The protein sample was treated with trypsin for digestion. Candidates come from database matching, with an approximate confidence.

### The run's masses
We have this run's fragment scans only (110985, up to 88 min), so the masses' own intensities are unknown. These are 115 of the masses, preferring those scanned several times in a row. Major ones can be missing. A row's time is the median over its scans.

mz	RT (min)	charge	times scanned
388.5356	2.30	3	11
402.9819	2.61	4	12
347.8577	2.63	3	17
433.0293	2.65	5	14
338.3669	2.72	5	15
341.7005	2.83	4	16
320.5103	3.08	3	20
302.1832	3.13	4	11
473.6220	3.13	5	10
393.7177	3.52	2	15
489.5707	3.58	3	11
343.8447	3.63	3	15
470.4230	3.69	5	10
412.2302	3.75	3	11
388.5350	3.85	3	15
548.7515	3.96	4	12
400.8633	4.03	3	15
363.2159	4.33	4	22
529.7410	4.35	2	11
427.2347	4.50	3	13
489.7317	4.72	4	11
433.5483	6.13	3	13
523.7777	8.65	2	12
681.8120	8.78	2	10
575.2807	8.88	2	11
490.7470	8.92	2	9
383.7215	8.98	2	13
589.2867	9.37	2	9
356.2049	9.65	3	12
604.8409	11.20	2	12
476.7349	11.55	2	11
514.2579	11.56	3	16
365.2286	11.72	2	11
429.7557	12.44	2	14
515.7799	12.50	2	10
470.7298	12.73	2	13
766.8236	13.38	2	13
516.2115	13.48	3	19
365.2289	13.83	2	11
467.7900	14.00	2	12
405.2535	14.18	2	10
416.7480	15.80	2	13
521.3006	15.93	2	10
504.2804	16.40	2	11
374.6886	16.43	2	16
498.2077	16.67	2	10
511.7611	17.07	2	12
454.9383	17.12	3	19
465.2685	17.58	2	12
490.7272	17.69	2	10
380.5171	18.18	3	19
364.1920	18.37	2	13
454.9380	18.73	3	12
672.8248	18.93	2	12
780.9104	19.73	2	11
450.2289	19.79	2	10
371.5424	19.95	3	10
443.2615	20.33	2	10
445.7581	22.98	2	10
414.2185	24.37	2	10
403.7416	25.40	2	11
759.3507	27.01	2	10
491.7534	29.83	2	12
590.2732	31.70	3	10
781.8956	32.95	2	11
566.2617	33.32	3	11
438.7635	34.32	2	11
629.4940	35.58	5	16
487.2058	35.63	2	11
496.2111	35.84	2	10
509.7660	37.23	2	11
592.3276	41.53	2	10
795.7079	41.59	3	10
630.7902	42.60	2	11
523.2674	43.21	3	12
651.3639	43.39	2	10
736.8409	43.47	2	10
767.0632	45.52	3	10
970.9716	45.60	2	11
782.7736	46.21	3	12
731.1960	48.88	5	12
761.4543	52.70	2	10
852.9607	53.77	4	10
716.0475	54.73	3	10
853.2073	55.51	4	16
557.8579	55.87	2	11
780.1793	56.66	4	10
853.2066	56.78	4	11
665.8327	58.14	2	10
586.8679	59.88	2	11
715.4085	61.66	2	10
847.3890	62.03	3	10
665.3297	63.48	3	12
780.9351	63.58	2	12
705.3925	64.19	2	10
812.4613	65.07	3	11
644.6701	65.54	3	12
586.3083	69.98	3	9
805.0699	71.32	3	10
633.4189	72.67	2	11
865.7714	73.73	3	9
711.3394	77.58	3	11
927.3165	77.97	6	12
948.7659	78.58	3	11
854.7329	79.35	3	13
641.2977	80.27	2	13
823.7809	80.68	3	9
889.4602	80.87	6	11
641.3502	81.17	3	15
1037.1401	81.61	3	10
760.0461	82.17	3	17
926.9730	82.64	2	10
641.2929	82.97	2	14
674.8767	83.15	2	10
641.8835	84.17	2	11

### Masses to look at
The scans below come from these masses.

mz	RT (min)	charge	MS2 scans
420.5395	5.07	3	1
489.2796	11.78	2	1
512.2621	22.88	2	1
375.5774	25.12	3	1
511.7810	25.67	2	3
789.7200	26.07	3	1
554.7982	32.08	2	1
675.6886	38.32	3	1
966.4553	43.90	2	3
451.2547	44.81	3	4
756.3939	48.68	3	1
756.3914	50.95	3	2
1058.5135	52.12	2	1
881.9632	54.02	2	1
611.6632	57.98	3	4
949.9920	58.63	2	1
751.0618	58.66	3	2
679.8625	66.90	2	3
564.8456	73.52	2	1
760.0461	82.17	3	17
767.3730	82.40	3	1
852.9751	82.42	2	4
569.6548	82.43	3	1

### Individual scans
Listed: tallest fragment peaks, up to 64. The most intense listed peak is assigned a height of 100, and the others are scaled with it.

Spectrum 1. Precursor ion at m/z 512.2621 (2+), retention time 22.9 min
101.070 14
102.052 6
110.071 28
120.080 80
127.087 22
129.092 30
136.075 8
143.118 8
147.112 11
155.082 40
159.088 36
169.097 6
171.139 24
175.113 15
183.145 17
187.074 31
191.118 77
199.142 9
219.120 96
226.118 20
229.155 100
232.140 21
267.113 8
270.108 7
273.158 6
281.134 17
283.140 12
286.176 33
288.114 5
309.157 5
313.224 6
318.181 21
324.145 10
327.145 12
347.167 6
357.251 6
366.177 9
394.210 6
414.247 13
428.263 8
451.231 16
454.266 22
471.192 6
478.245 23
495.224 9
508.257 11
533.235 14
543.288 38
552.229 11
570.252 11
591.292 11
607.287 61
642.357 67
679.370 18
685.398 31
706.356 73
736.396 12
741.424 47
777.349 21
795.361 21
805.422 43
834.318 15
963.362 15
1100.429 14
Peak labels:
229.155 → y2
286.176 → y3
454.266 → y5
679.370 → y8
736.396 → y9
187.074 → b2
288.114 → b3
570.252 → b7
795.361 → b10
270.108 → b3-H2O
495.224 → b6-H2O
777.349 → b10-H2O
Candidate sequences: {"GETGPAGPAGPI": "good"}

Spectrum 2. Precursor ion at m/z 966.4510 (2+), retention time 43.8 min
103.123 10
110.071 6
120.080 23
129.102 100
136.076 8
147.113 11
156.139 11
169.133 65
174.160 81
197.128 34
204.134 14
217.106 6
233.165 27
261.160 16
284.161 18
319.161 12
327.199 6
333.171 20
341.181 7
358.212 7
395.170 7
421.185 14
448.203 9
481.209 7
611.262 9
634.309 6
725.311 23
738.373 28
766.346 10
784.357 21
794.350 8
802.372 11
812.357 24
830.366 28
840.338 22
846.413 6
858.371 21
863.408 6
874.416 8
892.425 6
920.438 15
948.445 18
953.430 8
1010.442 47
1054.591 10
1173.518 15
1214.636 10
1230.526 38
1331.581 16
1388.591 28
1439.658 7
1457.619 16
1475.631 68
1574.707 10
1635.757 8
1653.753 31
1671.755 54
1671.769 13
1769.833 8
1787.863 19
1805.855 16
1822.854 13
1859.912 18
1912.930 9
Peak labels:
147.113 → y1
204.134 → y2
319.161 → y3
448.203 → y4
611.262 → y5
725.311 → y6
840.338 → y7
953.430 → y8
1010.442 → y9
1173.518 → y10
1230.526 → y11
1331.581 → y12
1388.591 → y13
1475.631 → y14
1574.707 → y15
1671.755 → y16
261.160 → b2
358.212 → b3
129.102 → y1-H2O
1457.619 → y14-H2O
1653.753 → y16-H2O
233.165 → a2
169.133 → int(PV-CO)
197.128 → int(PV)
284.161 → int(PVS)
341.181 → int(PVSG)
120.080 → imm. F
136.076 → imm. Y
Candidate sequences: {"LFPVSGTGYGLDNYEDGK": "firm"}

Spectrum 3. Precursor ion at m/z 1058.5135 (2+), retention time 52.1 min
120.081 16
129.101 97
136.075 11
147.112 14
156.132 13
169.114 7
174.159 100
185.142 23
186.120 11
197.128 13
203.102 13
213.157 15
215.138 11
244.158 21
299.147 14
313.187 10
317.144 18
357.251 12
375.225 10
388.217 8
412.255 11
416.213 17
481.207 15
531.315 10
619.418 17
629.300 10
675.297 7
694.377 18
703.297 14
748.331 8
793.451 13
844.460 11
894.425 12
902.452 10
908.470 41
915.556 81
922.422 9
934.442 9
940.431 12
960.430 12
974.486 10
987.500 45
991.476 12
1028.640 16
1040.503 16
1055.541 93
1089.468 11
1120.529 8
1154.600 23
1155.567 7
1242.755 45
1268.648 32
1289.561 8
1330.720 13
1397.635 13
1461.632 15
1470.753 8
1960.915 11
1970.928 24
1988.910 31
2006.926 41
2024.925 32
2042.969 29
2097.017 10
Peak labels:
147.112 → y1
960.430 → y8
1089.468 → y9
1289.561 → y11
213.157 → b2
412.255 → b5
1154.600 → b12
129.101 → y1-H2O
416.213 → y4-CH4SO
908.470 → b10-H2O
120.081 → imm. F
Candidate sequences: {"IVAGALENGTVEFFDADAM(+15.99)K picked at isotope +2": "speculative", "IVAGALEN(+0.98)GTVEFFDADAM(+15.99)K picked at isotope +1": "speculative"}

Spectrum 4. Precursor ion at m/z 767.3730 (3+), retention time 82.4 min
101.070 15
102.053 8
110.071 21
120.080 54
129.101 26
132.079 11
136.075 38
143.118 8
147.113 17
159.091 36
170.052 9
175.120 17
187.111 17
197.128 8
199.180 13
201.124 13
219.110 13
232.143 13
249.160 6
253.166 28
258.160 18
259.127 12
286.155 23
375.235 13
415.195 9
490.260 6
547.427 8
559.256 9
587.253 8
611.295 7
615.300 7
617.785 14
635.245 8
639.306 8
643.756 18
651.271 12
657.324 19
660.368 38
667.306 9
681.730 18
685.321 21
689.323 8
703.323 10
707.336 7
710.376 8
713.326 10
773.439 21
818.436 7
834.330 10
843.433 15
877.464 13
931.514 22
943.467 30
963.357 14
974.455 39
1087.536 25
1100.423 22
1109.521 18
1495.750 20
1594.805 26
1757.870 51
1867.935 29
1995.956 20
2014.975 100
Peak labels:
175.120 → y1
375.235 → y3
490.260 → y4
660.368 → y6
773.439 → y7
931.514 → y9
1495.750 → y14
1594.805 → y15
1757.870 → y16
943.467 → y17++
2014.975 → y18
286.155 → b2
415.195 → b3
1867.935 → y17-H2O
258.160 → a2
201.124 → int(SL)
101.070 → imm. Q
136.075 → imm. Y
159.091 → imm. W
Candidate sequences: {"VWEQYVADDLQSALGLDSLR with a sodium ion in place of a proton (+21.982 Da); the site is not settled": "good"}

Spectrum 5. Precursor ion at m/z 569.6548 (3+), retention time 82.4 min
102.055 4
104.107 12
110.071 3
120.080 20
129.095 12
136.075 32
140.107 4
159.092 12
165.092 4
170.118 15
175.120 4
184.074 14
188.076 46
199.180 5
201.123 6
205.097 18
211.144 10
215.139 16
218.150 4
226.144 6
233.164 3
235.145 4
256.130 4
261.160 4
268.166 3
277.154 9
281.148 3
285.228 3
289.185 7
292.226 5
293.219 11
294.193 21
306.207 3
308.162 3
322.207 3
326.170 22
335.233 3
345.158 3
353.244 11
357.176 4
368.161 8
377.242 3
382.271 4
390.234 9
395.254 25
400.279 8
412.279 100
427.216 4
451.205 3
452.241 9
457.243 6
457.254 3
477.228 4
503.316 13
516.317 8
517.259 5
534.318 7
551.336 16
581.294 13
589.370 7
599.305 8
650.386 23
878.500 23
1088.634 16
Peak labels:
218.150 → y2
289.185 → y3
390.234 → y4
503.316 → y5
650.386 → y6
878.500 → y8
1088.634 → y10
201.123 → y2-NH3
326.170 → b3-H2O
599.305 → b6-H2O
102.055 → a1
215.139 → a2
427.216 → int(TPLD)
120.080 → imm. F
Candidate sequences: {"EITATTPLDIFLTAAK picked at isotope +2": "good"}

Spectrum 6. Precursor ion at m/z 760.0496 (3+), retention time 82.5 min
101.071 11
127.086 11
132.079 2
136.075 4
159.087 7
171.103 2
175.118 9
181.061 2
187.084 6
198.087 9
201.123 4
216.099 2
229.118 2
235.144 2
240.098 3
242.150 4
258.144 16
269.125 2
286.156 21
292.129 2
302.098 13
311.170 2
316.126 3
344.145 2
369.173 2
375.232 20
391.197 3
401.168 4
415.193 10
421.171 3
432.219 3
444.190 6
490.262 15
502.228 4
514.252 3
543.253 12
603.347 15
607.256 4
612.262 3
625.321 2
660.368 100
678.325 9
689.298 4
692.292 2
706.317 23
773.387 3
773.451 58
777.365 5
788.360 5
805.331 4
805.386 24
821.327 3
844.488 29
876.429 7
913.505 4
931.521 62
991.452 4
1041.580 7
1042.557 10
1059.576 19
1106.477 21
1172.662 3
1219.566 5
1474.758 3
Against scan 4, the neutral mass is about 21.97 Da lighter. Shared peaks include that scan's b2, b3, y1, y3, y4, y6, y7 and y9.
Peak labels:
175.118 → y1
375.232 → y3
490.262 → y4
603.347 → y5
660.368 → y6
773.451 → y7
844.488 → y8
931.521 → y9
1059.576 → y10
1172.662 → y11
286.156 → b2
415.193 → b3
543.253 → b4
706.317 → b5
805.386 → b6
876.429 → b7
991.452 → b8
1106.477 → b9
1219.566 → b10
913.505 → y9-H2O
1041.580 → y10-H2O
1042.557 → y10-NH3
689.298 → b5-NH3
788.360 → b6-NH3
678.325 → a5
198.087 → int(QS-H2O)
201.123 → int(SL)
216.099 → int(QS)
229.118 → int(DL)
242.150 → int(LQ)
292.129 → int(QY)
302.098 → int(ADD)
344.145 → int(DDL)
391.197 → int(QYV)
401.168 → int(VADD)
421.171 → int(EQY)
444.190 → int(WEQ)
101.071 → imm. Q
136.075 → imm. Y
Candidate sequences: {"VWEQYVADDLQSALGLDSLR": "firm"}

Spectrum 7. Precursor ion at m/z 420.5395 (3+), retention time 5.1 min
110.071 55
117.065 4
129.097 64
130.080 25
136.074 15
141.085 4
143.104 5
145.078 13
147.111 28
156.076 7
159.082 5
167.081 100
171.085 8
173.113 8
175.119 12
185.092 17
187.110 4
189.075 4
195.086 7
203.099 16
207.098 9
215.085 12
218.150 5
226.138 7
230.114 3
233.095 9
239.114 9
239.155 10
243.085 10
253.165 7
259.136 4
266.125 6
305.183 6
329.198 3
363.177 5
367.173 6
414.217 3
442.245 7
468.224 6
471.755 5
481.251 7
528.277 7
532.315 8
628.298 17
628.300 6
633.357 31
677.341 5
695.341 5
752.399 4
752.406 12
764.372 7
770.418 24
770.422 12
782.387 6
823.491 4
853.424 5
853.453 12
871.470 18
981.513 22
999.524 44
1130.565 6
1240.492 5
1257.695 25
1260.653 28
Peak labels:
147.111 → y1
218.150 → y2
305.183 → y3
532.315 → y5
633.357 → y6
770.418 → y7
871.470 → y8
471.755 → y9++
999.524 → y10
1130.565 → y11
752.406 → y7-H2O
853.453 → y8-H2O
981.513 → y10-H2O
233.095 → a2
230.114 → int(GAT)
367.173 → int(GATH)
110.071 → imm. H
Candidate sequences: {"EMGATHTINSAK": "firm"}

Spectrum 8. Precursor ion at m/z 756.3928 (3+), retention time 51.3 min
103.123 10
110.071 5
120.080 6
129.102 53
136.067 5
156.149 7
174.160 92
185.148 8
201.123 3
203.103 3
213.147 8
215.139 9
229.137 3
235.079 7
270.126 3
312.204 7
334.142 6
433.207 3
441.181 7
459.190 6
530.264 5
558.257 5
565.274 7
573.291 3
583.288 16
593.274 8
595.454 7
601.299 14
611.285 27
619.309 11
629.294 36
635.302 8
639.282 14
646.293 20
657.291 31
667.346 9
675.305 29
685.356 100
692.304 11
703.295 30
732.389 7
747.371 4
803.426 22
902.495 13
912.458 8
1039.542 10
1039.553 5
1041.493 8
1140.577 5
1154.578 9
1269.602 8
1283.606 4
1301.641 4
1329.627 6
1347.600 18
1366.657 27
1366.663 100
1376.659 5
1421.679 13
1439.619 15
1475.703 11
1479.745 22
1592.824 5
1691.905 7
Peak labels:
619.309 → y5
732.389 → y6
803.426 → y7
902.495 → y8
1039.553 → y9
1154.578 → y10
1269.602 → y11
635.302 → y11++
1366.657 → y12
1479.745 → y13
1592.824 → y14
1691.905 → y15
601.299 → y5-H2O
459.190 → b4-H2O
558.257 → b5-H2O
215.139 → a2
110.071 → imm. H
Candidate sequences: {"ELSM(+15.99)VVLLPDDHVALSEVER": "firm"}

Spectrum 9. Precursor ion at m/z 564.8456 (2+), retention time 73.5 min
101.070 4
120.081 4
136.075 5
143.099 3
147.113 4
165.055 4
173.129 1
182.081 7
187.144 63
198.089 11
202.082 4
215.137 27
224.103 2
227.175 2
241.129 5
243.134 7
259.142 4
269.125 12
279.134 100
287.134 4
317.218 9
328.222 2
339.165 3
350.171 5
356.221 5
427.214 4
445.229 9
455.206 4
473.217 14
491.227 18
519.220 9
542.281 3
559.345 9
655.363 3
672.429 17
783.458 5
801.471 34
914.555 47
Peak labels:
147.113 → y1
317.218 → y3
559.345 → y5
672.429 → y6
801.471 → y7
914.555 → y8
215.137 → b2
328.222 → b3
783.458 → y7-H2O
187.144 → a2
227.175 → int(LI)
243.134 → int(IE)
Candidate sequences: {"TLIELLEGLK": "firm"}

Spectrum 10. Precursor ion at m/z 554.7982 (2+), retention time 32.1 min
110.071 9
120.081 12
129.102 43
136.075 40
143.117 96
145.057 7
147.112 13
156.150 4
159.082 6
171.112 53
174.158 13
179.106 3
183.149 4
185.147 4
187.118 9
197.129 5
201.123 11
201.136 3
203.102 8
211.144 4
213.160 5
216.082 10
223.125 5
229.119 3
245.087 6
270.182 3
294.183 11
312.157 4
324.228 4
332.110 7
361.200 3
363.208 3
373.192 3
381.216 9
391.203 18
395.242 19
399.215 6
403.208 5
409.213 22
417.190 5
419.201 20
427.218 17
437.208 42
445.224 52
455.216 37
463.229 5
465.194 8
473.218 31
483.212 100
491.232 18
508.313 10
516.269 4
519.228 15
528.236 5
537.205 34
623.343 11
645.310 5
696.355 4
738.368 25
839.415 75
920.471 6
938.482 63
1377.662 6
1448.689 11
Peak labels:
147.112 → y1
294.183 → y2
508.313 → y4
623.343 → y5
738.368 → y6
839.415 → y7
938.482 → y8
171.112 → b2
270.182 → b3
129.102 → y1-H2O
920.471 → y8-H2O
696.355 → b7-H2O
143.117 → a2
332.110 → int(TDD)
120.081 → imm. F
Candidate sequences: {"AVVTDDLTFK": "firm"}

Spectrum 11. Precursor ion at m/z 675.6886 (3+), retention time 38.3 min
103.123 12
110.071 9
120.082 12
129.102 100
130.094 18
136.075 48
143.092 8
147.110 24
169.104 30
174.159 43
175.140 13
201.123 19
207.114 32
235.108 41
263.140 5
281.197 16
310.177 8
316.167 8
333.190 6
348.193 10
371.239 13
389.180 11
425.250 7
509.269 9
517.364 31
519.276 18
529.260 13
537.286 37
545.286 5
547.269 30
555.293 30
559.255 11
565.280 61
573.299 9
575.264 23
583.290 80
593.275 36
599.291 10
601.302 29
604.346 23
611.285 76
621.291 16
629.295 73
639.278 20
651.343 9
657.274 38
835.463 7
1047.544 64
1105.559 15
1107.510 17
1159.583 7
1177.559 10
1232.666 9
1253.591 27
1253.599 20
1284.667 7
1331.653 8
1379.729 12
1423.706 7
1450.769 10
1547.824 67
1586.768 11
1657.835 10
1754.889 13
Peak labels:
310.177 → y2
509.269 → y4
651.343 → y6
835.463 → y8
1047.544 → y10
1232.666 → y12
1379.729 → y13
1450.769 → y14
1547.824 → y15
235.108 → b2
348.193 → b3
129.102 → y1-H2O
1284.667 → b12-H2O
207.114 → a2
316.167 → int(PAF)
333.190 → int(FGK)
120.082 → imm. F
136.075 → imm. Y
Candidate sequences: {"YALEPAFGKPDLAAAQAYK picked at isotope +1": "firm"}

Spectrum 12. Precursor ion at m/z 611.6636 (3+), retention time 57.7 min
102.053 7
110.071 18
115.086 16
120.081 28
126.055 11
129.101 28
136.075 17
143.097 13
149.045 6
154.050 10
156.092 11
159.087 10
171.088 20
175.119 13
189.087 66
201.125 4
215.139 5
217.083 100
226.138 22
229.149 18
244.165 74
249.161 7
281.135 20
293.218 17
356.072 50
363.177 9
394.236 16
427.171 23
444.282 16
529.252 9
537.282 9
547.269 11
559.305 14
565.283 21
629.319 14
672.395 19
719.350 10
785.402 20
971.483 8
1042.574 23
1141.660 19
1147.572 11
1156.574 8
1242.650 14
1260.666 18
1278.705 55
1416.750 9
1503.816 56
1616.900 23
Peak labels:
244.165 → y2
444.282 → y4
559.305 → y5
672.395 → y6
1042.574 → y9
1141.660 → y10
1278.705 → y11
1503.816 → y13
1616.900 → y14
217.083 → b2
129.101 → y1-H2O
629.319 → b11-NH3++
189.087 → a2
201.125 → int(SL)
363.177 → int(PQH)
719.350 → int(PQHVEQ)
110.071 → imm. H
Candidate sequences: {"SELPQHVEQLLDSLPK": "firm"}

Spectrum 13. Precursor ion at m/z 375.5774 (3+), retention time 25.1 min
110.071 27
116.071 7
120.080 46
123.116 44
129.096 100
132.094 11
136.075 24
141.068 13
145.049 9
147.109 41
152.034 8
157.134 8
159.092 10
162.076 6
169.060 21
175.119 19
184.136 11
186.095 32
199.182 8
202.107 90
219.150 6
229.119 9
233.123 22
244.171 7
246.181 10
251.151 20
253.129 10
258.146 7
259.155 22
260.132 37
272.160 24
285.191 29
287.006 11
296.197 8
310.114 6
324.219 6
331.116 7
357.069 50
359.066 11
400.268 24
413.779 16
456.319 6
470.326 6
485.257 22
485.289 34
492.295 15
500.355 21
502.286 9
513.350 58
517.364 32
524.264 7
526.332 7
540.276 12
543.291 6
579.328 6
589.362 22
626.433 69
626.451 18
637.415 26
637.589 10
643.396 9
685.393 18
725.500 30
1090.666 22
Peak labels:
175.119 → y1
400.268 → y3
513.350 → y4
626.433 → y5
725.500 → y6
413.779 → y7++
470.326 → y8++
169.060 → b2-NH3
Candidate sequences: {"GQLTVLLKPR": "firm"}

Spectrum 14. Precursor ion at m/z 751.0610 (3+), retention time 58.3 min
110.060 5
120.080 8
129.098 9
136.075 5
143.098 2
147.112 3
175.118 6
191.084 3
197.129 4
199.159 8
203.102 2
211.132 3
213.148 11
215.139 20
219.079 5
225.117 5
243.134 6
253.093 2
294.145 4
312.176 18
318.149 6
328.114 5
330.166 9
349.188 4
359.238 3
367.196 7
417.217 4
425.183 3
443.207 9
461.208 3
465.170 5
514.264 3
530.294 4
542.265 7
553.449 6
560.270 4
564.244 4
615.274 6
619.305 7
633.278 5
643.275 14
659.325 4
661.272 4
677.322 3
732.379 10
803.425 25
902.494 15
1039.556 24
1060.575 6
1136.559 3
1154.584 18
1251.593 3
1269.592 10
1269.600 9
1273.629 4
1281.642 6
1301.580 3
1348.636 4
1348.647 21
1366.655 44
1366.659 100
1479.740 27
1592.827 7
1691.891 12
Compared with scan 8, the neutral mass is about 16.00 Da lighter. The peaks in common include scan 8's y8, y9, y10, y11, y12, y13, y14 and y15.
Peak labels:
175.118 → y1
619.305 → y5
732.379 → y6
803.425 → y7
902.494 → y8
1039.556 → y9
1154.584 → y10
1269.600 → y11
1366.659 → y12
1479.740 → y13
1592.827 → y14
1691.891 → y15
243.134 → b2
330.166 → b3
461.208 → b4
560.270 → b5
514.264 → y4-H2O
1136.559 → y10-H2O
1251.593 → y11-H2O
1348.647 → y12-H2O
542.265 → b5-H2O
215.139 → a2
191.084 → int(SM-CO)
219.079 → int(SM)
253.093 → int(DH)
318.149 → int(SMV)
328.114 → int(PDD)
417.217 → int(SMVV)
465.170 → int(PDDH)
564.244 → int(PDDHV)
Candidate sequences: {"ELSMVVLLPDDHVALSEVER": "firm"}

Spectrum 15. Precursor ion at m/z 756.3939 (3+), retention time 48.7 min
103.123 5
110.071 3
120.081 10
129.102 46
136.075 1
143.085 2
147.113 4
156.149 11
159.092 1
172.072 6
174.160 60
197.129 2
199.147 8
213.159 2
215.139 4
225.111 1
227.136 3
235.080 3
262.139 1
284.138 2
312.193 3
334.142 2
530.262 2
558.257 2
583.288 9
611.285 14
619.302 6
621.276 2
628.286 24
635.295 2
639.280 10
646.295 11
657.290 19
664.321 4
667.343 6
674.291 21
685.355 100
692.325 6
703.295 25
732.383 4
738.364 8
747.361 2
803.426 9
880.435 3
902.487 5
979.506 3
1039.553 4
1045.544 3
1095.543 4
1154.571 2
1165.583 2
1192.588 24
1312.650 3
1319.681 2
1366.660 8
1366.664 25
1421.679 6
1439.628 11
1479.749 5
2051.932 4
Same precursor as scan 8, but 3 min earlier. Recurring here: scan 8's y6, y7, y8, y9, y10, y11++, y12 and y13.
Peak labels:
619.302 → y5
732.383 → y6
803.426 → y7
902.487 → y8
1039.553 → y9
1154.571 → y10
635.295 → y11++
1366.660 → y12
1479.749 → y13
558.257 → b5-H2O
215.139 → a2
110.071 → imm. H
Candidate sequences: {"ELSM(+15.99)VVLLPDDHVALSEVER": "good"}

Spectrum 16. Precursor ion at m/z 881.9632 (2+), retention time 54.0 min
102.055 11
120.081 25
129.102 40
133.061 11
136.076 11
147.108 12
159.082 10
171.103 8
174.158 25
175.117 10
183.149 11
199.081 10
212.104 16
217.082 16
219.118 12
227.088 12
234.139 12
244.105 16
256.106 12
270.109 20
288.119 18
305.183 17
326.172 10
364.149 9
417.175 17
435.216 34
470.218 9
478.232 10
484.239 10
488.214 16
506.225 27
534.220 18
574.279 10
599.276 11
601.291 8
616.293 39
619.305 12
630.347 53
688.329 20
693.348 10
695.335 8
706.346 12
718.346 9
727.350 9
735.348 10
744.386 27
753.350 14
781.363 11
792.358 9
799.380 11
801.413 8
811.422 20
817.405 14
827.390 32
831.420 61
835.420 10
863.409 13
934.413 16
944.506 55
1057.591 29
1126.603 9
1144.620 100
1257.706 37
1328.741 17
Peak labels:
305.183 → y3
630.347 → y6
744.386 → y7
831.420 → y8
944.506 → y9
1057.591 → y10
1144.620 → y11
1257.706 → y12
1328.741 → y13
288.119 → b3
506.225 → b5
619.305 → b6
706.346 → b7
129.102 → y1-H2O
1126.603 → y11-H2O
270.109 → b3-H2O
417.175 → b4-H2O
488.214 → b5-H2O
688.329 → b7-H2O
801.413 → b8-H2O
478.232 → a5
212.104 → int(NP)
217.082 → int(SE)
326.172 → int(PEV)
364.149 → int(SEF)
484.239 → int(PEVAS)
102.055 → imm. E
120.081 → imm. F
Candidate sequences: {"ASEFAISLLSNPEVASK": "firm"}

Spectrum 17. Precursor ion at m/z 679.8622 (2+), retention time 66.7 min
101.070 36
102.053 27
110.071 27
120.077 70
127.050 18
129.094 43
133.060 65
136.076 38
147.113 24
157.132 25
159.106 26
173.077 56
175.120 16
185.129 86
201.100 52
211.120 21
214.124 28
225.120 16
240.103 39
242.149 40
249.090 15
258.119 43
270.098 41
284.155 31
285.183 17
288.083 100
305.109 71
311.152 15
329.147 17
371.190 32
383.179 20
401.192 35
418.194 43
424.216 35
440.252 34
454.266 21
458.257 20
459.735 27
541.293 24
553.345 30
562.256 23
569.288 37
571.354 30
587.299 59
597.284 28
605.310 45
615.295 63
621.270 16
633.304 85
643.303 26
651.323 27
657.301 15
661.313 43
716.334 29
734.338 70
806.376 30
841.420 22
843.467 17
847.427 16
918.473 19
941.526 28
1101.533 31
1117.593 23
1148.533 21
Peak labels:
305.109 → y3
418.194 → y4
185.129 → b2
458.257 → b5
571.354 → b6
941.526 → b9
288.083 → y3-NH3
440.252 → b5-H2O
553.345 → b6-H2O
157.132 → a2
371.190 → int(LQE)
101.070 → imm. Q
Candidate sequences: {"IAVSSILQELNGD": "fair"}

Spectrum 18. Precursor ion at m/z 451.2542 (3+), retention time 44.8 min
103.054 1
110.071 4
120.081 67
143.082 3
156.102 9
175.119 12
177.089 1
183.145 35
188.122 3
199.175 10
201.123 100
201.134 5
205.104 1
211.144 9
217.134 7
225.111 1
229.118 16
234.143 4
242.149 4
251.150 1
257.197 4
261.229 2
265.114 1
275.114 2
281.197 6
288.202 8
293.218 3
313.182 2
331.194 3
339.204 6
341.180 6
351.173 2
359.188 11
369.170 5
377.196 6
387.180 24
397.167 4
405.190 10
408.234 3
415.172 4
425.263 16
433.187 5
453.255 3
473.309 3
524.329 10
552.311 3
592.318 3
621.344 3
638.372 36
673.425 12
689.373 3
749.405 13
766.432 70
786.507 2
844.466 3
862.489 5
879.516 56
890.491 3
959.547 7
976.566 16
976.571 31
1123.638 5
Peak labels:
175.119 → y1
288.202 → y2
425.263 → y3
524.329 → y4
638.372 → y5
766.432 → y6
879.516 → y7
976.571 → y8
1123.638 → y9
229.118 → b2
408.234 → y3-NH3
621.344 → y5-NH3
749.405 → y6-NH3
862.489 → y7-NH3
959.547 → y8-NH3
201.123 → a2
211.144 → int(PL)
242.149 → int(LQ)
251.150 → int(HI)
339.204 → int(PLQ)
552.311 → int(PLQNV)
689.373 → int(PLQNVH)
110.071 → imm. H
120.081 → imm. F
Candidate sequences: {"DIFPLQNVHIR": "firm"}

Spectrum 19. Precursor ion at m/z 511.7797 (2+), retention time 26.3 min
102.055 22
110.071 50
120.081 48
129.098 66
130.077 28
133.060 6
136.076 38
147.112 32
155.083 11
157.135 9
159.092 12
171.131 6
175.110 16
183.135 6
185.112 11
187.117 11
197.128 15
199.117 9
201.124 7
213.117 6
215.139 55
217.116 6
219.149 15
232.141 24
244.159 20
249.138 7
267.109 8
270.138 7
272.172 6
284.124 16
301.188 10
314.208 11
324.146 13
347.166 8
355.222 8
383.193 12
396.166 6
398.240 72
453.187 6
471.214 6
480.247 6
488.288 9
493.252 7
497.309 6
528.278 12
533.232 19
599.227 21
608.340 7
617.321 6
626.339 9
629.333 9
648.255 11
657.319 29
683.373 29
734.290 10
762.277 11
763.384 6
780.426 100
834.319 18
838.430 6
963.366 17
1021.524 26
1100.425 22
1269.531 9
Peak labels:
147.112 → y1
301.188 → y3
398.240 → y4
497.309 → y5
683.373 → y7
780.426 → y8
608.340 → y6-H2O
102.055 → a1
215.139 → a2
284.124 → int(PGE)
383.193 → int(PGEV)
480.247 → int(PGEVP)
Candidate sequences: {"EIPGEVPPGK": "firm"}

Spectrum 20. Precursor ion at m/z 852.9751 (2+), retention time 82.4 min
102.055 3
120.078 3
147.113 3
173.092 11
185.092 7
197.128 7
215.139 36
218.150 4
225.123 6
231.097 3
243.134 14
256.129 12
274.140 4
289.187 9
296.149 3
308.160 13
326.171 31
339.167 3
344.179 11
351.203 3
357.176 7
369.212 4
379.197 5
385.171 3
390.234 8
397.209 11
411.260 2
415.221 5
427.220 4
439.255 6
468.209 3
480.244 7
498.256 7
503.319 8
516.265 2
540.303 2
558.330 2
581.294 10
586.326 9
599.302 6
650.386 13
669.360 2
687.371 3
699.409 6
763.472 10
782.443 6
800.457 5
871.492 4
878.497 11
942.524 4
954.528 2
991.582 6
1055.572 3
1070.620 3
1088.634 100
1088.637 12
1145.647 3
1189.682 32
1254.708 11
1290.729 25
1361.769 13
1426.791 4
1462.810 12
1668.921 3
Peak labels:
147.113 → y1
218.150 → y2
289.187 → y3
390.234 → y4
503.319 → y5
650.386 → y6
763.472 → y7
878.497 → y8
991.582 → y9
1088.634 → y10
1189.682 → y11
1290.729 → y12
1361.769 → y13
1462.810 → y14
243.134 → b2
344.179 → b3
415.221 → b4
516.265 → b5
1070.620 → y10-H2O
225.123 → b2-H2O
326.171 → b3-H2O
397.209 → b4-H2O
498.256 → b5-H2O
599.302 → b6-H2O
102.055 → a1
215.139 → a2
173.092 → int(TA)
256.129 → int(TAT-H2O)
274.140 → int(TAT)
427.220 → int(TPLD)
439.255 → int(PLDI)
586.326 → int(PLDIF)
699.409 → int(PLDIFL)
Candidate sequences: {"EITATTPLDIFLTAAK": "firm"}

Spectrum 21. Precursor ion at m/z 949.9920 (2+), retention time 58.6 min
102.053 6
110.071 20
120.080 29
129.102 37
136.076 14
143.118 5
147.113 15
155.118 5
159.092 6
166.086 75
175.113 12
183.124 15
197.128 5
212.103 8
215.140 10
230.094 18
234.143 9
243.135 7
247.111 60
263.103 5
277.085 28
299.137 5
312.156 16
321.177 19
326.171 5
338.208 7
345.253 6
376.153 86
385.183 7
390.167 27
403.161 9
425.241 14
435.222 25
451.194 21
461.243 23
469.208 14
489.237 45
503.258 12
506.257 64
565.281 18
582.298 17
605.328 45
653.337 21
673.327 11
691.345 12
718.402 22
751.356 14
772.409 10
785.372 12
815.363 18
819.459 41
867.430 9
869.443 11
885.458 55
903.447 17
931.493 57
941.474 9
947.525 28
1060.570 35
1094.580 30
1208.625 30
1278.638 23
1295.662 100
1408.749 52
Peak labels:
147.113 → y1
234.143 → y2
321.177 → y3
435.222 → y4
506.257 → y5
605.328 → y6
718.402 → y7
819.459 → y8
947.525 → y9
1094.580 → y10
1208.625 → y11
1295.662 → y12
1408.749 → y13
247.111 → b2
376.153 → b3
489.237 → b4
129.102 → y1-H2O
1278.638 → y12-NH3
312.156 → b3-CH4SO
425.241 → b4-CH4SO
461.243 → a4
197.128 → int(TL-H2O)
215.140 → int(TL)
243.135 → int(EL)
277.085 → int(M(+15.99)E)
390.167 → int(M(+15.99)EL)
120.080 → imm. F
Candidate sequences: {"VM(+15.99)ELLSNFQTLVANSSK picked at isotope +2": "firm"}

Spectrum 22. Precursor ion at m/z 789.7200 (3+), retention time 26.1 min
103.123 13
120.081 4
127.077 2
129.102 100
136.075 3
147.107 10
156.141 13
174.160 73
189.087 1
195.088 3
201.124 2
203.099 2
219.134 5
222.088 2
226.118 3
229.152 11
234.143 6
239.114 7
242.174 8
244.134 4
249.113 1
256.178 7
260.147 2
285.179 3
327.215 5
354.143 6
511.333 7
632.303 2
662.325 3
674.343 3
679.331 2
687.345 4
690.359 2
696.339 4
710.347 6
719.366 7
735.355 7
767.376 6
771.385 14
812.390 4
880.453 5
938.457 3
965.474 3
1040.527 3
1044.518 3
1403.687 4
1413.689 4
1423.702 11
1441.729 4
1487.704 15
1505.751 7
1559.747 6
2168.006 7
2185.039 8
Peak labels:
234.143 → y2
1044.518 → y10
1487.704 → y14
239.114 → b2
354.143 → b3
710.347 → b7
767.376 → b8
880.453 → b9
662.325 → b13++
129.102 → y1-H2O
1423.702 → y14-CH4SO
735.355 → y14-H2O++
Candidate sequences: {"THDVSGLGLPQAM(+15.99)GHEMSGIVSK": "good"}

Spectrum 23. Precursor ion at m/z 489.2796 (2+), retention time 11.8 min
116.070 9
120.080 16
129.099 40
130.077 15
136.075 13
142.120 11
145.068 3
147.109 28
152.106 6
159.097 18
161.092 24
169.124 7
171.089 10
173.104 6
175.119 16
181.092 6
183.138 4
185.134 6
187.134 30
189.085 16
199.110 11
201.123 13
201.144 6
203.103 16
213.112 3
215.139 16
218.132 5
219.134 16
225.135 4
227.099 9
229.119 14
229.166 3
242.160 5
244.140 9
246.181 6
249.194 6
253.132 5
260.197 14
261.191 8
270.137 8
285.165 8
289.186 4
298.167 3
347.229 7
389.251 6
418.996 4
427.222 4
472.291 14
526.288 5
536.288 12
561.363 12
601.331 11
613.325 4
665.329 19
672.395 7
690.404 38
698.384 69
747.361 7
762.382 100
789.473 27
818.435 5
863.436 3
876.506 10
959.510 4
Peak labels:
246.181 → y2
347.229 → y3
561.363 → y5
690.404 → y6
789.473 → y7
876.506 → y8
189.085 → b2
672.395 → y6-H2O
613.325 → b6-H2O
161.092 → a2
Candidate sequences: {"TSVETLTVK": "firm"}

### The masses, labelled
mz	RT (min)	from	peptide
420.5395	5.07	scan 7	EMGATHTINSAK
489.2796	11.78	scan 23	TSVETLTVK
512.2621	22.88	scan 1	GETGPAGPAGPI
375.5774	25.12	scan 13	GQLTVLLKPR
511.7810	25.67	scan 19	EIPGEVPPGK
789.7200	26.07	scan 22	THDVSGLGLPQAM(+15.99)GHEMSGIVSK
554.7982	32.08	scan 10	AVVTDDLTFK
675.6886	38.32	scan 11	YALEPAFGKPDLAAAQAYK picked at isotope +1
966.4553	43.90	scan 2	LFPVSGTGYGLDNYEDGK
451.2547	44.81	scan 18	DIFPLQNVHIR
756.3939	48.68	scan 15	ELSM(+15.99)VVLLPDDHVALSEVER
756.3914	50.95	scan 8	ELSM(+15.99)VVLLPDDHVALSEVER
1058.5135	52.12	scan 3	IVAGALENGTVEFFDADAM(+15.99)K picked at isotope +2 (only a guess)
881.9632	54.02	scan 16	ASEFAISLLSNPEVASK
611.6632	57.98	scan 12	SELPQHVEQLLDSLPK
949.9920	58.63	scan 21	VM(+15.99)ELLSNFQTLVANSSK picked at isotope +2
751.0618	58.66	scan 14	ELSMVVLLPDDHVALSEVER
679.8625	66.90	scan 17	IAVSSILQELNGD (uncertain)
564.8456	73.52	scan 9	TLIELLEGLK
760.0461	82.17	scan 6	VWEQYVADDLQSALGLDSLR
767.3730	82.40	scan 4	VWEQYVADDLQSALGLDSLR with a sodium ion in place of a proton (+21.982 Da); the site is not settled
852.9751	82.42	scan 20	EITATTPLDIFLTAAK
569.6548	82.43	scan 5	EITATTPLDIFLTAAK picked at isotope +2